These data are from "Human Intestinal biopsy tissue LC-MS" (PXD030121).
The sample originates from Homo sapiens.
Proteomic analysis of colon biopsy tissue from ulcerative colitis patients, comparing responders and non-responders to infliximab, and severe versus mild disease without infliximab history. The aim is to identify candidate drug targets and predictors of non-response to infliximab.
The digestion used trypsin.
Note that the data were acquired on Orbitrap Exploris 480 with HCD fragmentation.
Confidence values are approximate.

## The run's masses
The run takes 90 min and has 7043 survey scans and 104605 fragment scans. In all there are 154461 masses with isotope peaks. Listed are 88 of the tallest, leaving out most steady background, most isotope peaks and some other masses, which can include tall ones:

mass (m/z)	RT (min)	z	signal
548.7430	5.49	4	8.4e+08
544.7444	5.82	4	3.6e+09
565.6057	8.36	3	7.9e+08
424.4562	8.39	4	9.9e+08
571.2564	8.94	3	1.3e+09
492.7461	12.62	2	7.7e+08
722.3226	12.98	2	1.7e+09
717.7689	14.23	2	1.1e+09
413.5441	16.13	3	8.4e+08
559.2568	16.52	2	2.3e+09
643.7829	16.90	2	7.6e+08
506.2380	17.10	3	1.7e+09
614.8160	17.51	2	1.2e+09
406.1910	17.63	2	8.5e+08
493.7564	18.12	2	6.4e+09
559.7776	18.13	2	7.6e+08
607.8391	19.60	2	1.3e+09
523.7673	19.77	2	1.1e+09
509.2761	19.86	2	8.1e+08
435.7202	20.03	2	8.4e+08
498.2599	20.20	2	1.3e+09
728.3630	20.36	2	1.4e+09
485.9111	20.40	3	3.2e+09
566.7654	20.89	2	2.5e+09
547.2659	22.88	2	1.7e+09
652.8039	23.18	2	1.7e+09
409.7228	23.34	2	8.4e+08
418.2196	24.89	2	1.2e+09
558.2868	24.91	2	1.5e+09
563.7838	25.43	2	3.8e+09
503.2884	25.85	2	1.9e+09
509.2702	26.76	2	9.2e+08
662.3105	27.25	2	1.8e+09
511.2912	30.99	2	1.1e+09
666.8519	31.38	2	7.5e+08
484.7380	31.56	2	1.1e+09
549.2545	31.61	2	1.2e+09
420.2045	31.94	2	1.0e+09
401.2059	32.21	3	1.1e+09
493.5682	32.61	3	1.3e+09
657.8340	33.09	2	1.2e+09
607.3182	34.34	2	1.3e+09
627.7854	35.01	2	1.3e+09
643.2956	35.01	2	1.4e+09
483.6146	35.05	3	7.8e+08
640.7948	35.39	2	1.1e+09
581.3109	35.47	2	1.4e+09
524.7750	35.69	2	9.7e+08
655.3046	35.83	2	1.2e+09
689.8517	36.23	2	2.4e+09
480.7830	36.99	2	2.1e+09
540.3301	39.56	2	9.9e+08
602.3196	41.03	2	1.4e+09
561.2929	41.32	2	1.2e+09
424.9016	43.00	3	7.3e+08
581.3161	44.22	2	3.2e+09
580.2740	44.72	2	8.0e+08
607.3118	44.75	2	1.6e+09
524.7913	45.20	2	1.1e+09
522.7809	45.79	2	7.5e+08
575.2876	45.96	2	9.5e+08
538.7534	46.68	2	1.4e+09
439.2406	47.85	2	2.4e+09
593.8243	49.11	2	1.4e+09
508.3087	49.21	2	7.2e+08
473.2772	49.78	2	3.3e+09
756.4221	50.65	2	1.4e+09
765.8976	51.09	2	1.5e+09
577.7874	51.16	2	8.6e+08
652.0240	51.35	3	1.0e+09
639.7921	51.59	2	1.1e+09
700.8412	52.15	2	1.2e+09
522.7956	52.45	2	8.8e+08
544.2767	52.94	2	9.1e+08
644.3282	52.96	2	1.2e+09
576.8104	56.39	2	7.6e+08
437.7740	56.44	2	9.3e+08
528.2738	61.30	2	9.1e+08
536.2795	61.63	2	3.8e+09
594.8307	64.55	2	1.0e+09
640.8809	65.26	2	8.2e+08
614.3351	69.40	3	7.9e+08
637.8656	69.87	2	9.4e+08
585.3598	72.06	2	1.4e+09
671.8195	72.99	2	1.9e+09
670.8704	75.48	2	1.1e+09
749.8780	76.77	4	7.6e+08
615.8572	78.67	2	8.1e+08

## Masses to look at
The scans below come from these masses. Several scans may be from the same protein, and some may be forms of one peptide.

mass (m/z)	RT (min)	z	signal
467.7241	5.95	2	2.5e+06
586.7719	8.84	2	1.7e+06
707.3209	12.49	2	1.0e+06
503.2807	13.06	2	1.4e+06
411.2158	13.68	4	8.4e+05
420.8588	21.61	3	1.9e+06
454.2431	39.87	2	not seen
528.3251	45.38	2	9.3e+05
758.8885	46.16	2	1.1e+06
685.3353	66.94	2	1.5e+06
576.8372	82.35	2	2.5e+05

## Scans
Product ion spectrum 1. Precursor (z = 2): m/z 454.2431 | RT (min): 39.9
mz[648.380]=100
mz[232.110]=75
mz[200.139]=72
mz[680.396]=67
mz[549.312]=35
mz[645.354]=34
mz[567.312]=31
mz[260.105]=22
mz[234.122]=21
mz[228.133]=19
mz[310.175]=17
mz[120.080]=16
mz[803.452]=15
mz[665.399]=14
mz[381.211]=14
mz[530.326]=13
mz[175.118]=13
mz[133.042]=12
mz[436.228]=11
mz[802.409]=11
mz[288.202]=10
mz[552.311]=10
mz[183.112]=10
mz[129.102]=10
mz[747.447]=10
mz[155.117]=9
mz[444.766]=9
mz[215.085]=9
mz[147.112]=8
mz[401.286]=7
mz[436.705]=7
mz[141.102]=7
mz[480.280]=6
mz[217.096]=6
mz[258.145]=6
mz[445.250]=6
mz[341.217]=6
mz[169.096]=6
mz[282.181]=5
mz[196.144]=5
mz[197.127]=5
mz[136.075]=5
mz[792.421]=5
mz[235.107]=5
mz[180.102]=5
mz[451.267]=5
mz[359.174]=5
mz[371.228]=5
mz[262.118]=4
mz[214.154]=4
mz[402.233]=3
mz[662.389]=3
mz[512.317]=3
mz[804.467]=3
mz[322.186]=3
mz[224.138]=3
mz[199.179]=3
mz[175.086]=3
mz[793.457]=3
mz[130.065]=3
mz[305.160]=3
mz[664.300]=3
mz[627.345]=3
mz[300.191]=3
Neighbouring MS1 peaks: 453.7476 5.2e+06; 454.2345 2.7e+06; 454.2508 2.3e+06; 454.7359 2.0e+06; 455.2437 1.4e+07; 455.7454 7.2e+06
Marked peaks: 648.380 -> y5 | 232.110 -> a2 | 549.312 -> y4 | 260.105 -> b2 | 120.080 -> Imm-F | 175.118 -> y1 | 133.042 -> a1 | 436.228 -> y3 | 747.447 -> y6 | 359.174 -> b3 | 322.186 -> y2 | 305.160 -> y2-NH3
Possible peptides:
1) C(+57.02)VVLNFR [99%]
Apparently also in the isolation window: NFDEILR, 2+, precursor 453.74. Ions: 262.118 -> b2 | 288.202 -> y2 | 401.286 -> y3 | 530.326 -> y4 | 645.354 -> y5 | 792.421 -> y6

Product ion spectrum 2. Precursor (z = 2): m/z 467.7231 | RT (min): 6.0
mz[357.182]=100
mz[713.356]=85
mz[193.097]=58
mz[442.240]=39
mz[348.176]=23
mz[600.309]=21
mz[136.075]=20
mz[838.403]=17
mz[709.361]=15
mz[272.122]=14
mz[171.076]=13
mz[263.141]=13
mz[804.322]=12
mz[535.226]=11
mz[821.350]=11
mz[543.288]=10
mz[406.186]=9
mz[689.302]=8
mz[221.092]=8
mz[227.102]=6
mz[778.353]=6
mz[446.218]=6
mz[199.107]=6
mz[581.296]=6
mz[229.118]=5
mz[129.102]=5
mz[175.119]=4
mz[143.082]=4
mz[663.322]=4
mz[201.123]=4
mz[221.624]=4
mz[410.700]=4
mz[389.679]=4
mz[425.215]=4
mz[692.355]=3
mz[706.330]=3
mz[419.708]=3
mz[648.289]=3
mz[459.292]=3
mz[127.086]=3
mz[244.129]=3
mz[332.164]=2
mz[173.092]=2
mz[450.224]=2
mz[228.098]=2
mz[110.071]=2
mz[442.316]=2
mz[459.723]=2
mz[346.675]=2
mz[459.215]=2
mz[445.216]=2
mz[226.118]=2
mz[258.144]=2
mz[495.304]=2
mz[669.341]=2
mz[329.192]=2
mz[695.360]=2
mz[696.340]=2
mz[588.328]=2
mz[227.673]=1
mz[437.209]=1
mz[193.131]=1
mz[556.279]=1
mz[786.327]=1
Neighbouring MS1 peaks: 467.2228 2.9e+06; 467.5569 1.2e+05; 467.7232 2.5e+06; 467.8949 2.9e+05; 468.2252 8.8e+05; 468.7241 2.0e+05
Marked peaks: none
Possible peptides: none found

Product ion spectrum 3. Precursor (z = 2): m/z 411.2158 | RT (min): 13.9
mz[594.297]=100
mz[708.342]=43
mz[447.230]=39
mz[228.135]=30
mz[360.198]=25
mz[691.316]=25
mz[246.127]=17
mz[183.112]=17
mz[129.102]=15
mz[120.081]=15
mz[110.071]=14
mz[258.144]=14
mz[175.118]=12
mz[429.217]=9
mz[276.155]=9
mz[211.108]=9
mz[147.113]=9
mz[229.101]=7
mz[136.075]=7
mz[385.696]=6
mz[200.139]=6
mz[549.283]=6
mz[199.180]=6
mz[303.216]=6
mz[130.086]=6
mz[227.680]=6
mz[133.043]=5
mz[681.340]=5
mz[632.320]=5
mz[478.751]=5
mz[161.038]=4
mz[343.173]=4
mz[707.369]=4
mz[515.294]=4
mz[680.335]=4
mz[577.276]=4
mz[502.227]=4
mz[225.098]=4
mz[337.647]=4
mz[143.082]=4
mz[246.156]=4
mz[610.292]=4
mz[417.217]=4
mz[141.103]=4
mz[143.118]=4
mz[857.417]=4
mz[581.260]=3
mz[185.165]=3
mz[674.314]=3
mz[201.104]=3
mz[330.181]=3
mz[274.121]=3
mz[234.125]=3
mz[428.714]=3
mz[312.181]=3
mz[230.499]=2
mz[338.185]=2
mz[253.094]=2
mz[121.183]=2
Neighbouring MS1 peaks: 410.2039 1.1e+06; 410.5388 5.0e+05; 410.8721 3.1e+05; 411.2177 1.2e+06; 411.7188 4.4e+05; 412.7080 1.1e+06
Marked peaks: 594.297 -> y5 | 708.342 -> y6 | 447.230 -> y4 | 228.135 -> b2 | 360.198 -> y3 | 691.316 -> y6-NH3 | 120.081 -> Imm-F | 175.118 -> y1 | 429.217 -> y4-H2O | 211.108 -> b2-NH3 | 200.139 -> a2 | 343.173 -> y3-NH3 | 577.276 -> y5-NH3 | 502.227 -> b5-NH3
Possible peptides:
1) LNFSGQR [98%]

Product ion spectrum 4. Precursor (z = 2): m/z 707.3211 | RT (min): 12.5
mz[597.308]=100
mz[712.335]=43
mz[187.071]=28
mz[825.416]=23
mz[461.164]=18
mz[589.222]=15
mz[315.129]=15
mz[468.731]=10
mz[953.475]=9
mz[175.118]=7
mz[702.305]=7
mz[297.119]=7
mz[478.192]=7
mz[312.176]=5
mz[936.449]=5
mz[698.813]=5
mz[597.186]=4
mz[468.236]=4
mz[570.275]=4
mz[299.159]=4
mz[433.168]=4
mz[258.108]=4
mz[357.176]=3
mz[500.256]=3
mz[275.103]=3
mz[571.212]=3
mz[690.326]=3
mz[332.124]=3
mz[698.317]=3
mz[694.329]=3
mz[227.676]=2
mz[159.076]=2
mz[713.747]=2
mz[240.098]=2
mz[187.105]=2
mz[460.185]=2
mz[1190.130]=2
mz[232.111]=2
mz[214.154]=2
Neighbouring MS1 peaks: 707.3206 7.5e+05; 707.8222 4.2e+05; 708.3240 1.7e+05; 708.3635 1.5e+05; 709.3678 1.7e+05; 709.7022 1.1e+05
Marked peaks: 597.308 -> y5 | 712.335 -> y6 | 187.071 -> int. GE | 825.416 -> y7 | 461.164 -> b4 | 589.222 -> b5 | 315.129 -> int. GEQ | 468.731 -> y8-NH3^2 | 953.475 -> y8 | 175.118 -> y1 | 702.305 -> b6 | 297.119 -> int. GEQ-H2O | 478.192 -> int. YGEQ | 312.176 -> y2 | 936.449 -> y8-NH3 | 698.813 -> precursor-NH3^2 | 468.236 -> y8-H2O^2 | 570.275 -> y10^2 | 433.168 -> a4 | 258.108 -> int. EQ | 357.176 -> int. QID | 500.256 -> y4 | 275.103 -> b2 | 571.212 -> b5-H2O | 332.124 -> b3 | 698.317 -> precursor-H2O^2 | 694.329 -> y6-H2O | 159.076 -> int. GE-CO | 240.098 -> int. EQ-H2O
Possible peptides:
1) (-18.01)-EYGEQIDPSTHR [75%]

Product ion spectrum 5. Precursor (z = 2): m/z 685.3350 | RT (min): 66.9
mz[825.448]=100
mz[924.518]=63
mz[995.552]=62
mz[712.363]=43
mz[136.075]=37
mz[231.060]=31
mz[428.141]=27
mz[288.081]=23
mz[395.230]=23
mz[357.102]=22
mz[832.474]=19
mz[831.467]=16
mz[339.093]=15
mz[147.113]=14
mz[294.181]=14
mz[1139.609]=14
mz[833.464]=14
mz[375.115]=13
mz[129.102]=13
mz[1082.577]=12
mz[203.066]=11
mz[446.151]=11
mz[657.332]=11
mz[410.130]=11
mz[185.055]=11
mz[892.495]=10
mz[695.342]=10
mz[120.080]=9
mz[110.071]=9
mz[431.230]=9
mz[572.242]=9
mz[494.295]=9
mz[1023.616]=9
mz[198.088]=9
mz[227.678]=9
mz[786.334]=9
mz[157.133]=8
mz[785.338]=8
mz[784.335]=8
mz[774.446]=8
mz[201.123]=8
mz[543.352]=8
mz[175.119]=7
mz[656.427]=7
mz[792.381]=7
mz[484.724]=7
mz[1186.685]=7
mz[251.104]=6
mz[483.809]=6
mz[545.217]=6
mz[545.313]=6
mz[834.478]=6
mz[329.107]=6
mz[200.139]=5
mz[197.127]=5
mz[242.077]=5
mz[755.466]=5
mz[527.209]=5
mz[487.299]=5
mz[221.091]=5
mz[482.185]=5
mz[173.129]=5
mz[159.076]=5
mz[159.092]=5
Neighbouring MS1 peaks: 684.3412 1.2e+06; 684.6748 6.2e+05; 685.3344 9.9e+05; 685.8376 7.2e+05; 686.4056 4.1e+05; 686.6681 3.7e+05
Marked peaks: 825.448 -> y6 | 924.518 -> y7 | 995.552 -> y8 | 712.363 -> y5 | 231.060 -> b2 | 428.141 -> b5-H2O | 288.081 -> b3 | 395.230 -> y3 | 357.102 -> b4-H2O | 147.113 -> y1 | 294.181 -> y2 | 1139.609 -> y10 | 375.115 -> b4 | 129.102 -> y1-H2O | 1082.577 -> y9 | 203.066 -> a2 | 446.151 -> b5 | 695.342 -> y5-NH3 | 120.080 -> Imm-F | 431.230 -> int. VIW(+31.99) | 494.295 -> y4 | 201.123 -> int. VT | 545.217 -> b6 | 527.209 -> b6-H2O | 173.129 -> int. VT-CO | 159.076 -> int. SA | 159.092 -> Imm-W
Possible peptides:
1) DDGSAVIW(+31.99)VTFK [90%]

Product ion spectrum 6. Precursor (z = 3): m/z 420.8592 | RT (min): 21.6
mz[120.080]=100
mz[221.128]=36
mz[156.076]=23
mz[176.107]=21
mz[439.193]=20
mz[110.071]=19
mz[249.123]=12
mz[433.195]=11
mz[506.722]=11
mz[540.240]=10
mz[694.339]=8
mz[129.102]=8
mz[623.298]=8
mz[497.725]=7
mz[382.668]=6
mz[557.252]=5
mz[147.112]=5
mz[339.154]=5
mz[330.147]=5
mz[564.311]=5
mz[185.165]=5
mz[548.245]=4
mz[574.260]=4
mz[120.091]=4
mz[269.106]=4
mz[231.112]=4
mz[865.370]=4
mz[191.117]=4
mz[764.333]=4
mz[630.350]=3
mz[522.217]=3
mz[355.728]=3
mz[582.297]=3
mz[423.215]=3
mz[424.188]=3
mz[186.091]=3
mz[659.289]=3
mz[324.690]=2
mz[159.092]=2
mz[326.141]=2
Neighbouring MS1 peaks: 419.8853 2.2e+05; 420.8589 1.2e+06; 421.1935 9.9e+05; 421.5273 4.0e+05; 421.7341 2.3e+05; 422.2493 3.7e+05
Marked peaks: 120.080 -> Imm-F | 221.128 -> a2 | 156.076 -> y1 | 439.193 -> y4 | 110.071 -> Imm-H | 249.123 -> b2 | 433.195 -> y8^2 | 506.722 -> y9^2 | 540.240 -> y5 | 497.725 -> y9-H2O^2 | 382.668 -> y7^2 | 557.252 -> y10^2 | 339.154 -> y6^2 | 330.147 -> y6-H2O^2 | 548.245 -> y10-H2O^2 | 231.112 -> b2-H2O | 865.370 -> y8 | 764.333 -> y7 | 424.188 -> y8-H2O^2 | 659.289 -> y6-H2O
Possible peptides:
1) FTFTSHTPGEH [99%]

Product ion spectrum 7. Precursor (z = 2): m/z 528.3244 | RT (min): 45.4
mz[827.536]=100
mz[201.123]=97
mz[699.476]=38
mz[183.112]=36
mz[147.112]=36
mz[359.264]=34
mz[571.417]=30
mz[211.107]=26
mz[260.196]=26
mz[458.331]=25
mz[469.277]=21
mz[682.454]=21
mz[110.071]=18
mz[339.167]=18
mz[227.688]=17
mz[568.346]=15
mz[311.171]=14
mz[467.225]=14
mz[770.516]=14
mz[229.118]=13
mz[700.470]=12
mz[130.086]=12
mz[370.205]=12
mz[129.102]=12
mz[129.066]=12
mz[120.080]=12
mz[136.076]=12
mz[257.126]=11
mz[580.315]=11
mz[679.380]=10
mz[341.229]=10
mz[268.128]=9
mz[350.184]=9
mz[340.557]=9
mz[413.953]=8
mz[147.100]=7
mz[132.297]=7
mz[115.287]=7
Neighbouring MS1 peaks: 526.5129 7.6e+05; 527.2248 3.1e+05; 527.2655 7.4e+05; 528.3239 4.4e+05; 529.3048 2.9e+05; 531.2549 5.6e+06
Marked peaks: 827.536 -> y8 | 201.123 -> a2 | 699.476 -> y6 | 147.112 -> y1 | 359.264 -> y3 | 571.417 -> y5 | 211.107 -> b2-H2O | 260.196 -> y2 | 458.331 -> y4 | 682.454 -> y6-NH3 | 339.167 -> b4-H2O | 467.225 -> b5-H2O | 770.516 -> y7 | 229.118 -> b2 | 130.086 -> y1-NH3 | 370.205 -> int. GAQL | 129.102 -> y1-H2O | 129.066 -> int. GA | 257.126 -> int. GAQ | 679.380 -> b7-H2O | 268.128 -> b3-H2O
Possible peptides:
1) EVGAQLVVIK [99%]

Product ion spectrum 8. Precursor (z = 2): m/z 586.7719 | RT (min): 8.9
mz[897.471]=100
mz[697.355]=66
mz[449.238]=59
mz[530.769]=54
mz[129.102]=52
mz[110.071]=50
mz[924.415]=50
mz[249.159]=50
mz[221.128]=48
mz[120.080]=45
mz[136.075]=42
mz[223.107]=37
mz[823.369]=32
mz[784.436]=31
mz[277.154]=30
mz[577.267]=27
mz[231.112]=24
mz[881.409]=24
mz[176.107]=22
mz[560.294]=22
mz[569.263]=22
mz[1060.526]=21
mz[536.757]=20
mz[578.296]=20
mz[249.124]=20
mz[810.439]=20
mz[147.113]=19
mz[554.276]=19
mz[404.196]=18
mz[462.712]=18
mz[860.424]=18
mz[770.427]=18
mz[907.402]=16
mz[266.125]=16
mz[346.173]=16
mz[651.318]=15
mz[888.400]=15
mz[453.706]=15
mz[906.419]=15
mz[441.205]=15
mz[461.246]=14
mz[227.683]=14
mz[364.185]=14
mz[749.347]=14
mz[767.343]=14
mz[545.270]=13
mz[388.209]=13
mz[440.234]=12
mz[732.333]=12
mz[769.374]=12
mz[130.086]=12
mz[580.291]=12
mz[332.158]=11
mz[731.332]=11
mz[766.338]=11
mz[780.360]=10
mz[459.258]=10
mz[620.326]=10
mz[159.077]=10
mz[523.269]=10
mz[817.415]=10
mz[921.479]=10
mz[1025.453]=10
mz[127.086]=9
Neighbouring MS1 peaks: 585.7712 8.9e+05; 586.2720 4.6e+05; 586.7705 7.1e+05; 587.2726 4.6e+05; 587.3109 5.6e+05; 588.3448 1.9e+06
Marked peaks: 924.415 -> y8 | 221.128 -> a2 | 120.080 -> Imm-F | 823.369 -> y7 | 231.112 -> b2-H2O | 249.124 -> b2 | 462.712 -> y8^2 | 860.424 -> y8-CH4SO | 907.402 -> y8-NH3 | 651.318 -> y5 | 453.706 -> y8-H2O^2 | 906.419 -> y8-H2O | 580.291 -> y4 | 332.158 -> b3-H2O | 766.338 -> y6 | 1025.453 -> y9
Possible peptides:
1) FTTGDAM(+15.99)SK(+43.01)R [90%]

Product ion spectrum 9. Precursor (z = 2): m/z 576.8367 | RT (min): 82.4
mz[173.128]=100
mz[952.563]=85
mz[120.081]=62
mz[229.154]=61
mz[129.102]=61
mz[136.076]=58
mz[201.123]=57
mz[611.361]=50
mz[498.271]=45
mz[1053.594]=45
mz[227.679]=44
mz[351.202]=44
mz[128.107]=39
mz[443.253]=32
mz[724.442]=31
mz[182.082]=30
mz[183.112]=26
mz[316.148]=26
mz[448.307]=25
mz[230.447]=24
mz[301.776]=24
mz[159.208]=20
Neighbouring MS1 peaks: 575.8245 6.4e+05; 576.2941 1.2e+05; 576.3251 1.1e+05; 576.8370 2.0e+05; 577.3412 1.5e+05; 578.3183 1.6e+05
Marked peaks: 173.128 -> a2 | 952.563 -> y8 | 120.081 -> Imm-F | 129.102 -> y1-H2O | 201.123 -> b2 | 611.361 -> y5 | 498.271 -> y4 | 1053.594 -> y9 | 351.202 -> y3 | 443.253 -> int. TDLL | 724.442 -> y6 | 183.112 -> b2-H2O | 316.148 -> b3
Possible peptides:
1) VTDLLLFFGK [99%]

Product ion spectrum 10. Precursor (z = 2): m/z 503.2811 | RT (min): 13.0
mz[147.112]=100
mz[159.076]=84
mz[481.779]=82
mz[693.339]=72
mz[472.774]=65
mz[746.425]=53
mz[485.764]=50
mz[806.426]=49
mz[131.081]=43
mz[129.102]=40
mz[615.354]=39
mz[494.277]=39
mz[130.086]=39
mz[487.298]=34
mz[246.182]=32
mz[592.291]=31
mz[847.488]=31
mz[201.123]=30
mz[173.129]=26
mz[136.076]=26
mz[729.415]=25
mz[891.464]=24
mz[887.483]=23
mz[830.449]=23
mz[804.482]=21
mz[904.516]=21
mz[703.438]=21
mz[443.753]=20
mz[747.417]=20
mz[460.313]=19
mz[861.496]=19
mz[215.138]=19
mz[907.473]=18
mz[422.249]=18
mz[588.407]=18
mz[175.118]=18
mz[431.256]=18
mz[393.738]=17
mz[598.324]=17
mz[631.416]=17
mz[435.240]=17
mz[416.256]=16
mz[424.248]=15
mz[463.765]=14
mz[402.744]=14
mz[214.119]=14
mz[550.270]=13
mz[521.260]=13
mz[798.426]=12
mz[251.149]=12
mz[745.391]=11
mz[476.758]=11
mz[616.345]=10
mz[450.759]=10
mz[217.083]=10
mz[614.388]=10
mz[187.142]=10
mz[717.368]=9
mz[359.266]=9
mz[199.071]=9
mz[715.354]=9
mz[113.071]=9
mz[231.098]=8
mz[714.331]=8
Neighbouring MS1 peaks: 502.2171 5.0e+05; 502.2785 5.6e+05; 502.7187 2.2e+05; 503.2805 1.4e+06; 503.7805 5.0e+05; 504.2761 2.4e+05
Marked peaks: 147.112 -> y1 | 159.076 -> b2 | 131.081 -> a2 | 129.102 -> y1-H2O | 494.277 -> precursor-H2O^2 | 130.086 -> y1-NH3 | 246.182 -> y2 | 847.488 -> y7 | 729.415 -> y6-NH3 | 887.483 -> y8-NH3 | 830.449 -> y7-NH3 | 904.516 -> y8 | 443.753 -> y8-H2O^2 | 460.313 -> y4 | 631.416 -> y5 | 424.248 -> y7^2 | 614.388 -> y5-NH3 | 359.266 -> y3
Possible peptides:
1) TGTDK(+43.01)TLVK [75%]
2) (+43.01)-TGTDKTLVK [10%]
Same sequence; the site is what is uncertain.

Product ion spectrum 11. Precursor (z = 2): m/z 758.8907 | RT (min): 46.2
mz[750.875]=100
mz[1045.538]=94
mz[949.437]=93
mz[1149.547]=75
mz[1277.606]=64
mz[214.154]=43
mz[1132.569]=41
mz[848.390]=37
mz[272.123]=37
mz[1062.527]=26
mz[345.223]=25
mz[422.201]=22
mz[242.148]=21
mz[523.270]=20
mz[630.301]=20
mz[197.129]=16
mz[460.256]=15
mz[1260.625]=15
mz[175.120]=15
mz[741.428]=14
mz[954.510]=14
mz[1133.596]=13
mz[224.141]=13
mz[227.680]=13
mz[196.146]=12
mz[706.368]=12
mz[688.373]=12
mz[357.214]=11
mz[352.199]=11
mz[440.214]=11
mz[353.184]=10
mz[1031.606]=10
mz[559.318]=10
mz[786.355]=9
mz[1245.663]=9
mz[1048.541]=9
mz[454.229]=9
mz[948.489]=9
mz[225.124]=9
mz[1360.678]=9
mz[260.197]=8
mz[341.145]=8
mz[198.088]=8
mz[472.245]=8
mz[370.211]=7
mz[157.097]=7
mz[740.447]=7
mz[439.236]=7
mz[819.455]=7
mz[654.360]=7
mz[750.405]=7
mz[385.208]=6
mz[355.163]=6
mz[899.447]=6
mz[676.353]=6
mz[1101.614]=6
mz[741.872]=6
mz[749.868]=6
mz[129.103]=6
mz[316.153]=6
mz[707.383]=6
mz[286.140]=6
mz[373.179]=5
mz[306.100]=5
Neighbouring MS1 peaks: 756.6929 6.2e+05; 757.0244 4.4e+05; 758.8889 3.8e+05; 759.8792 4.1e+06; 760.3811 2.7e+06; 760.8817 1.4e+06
Marked peaks: 1045.538 -> y9 | 1132.569 -> y10 | 272.123 -> b3 | 523.270 -> y9^2 | 706.368 -> y6 | 357.214 -> y3-H2O | 1245.663 -> y11 | 454.229 -> b5-H2O | 948.489 -> y8 | 1360.678 -> y12 | 260.197 -> y2 | 472.245 -> b5 | 157.097 -> b2 | 819.455 -> y7 | 385.208 -> b4 | 129.103 -> a2 | 316.153 -> int. DLS | 286.140 -> int. GDL
Possible peptides:
1) VGDLSPEITTEDIK [99%]

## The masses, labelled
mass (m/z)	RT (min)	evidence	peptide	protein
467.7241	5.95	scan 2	unassigned	-
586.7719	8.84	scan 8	FTTGDAM(+15.99)SK(+43.01)R	COTL1
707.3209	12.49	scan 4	(-18.01)-EYGEQIDPSTHR (uncertain)	CNPY2, if the peptide is right
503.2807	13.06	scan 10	TGTDK(+43.01)TLVK (site uncertain)	COTL1
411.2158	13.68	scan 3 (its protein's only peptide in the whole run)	LNFSGQR	WIPI1 (rests on one peptide)
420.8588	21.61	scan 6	FTFTSHTPGEH	TMED9
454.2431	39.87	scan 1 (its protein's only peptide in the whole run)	C(+57.02)VVLNFR	CLEC4A (rests on one peptide)
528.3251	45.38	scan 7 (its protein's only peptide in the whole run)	EVGAQLVVIK	CD209 (rests on one peptide)
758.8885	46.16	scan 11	VGDLSPEITTEDIK	TIAL1 (or a close relative)
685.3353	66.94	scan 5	DDGSAVIW(+31.99)VTFK	COTL1
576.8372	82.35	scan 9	VTDLLLFFGK	SLC44A4

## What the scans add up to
- Scans 5, 8 and 10: 3 peptides of Coactosin-like protein (COTL1, Q14019). These scans cover residues 19-30, 64-73 and 94-102 of its 142 residues.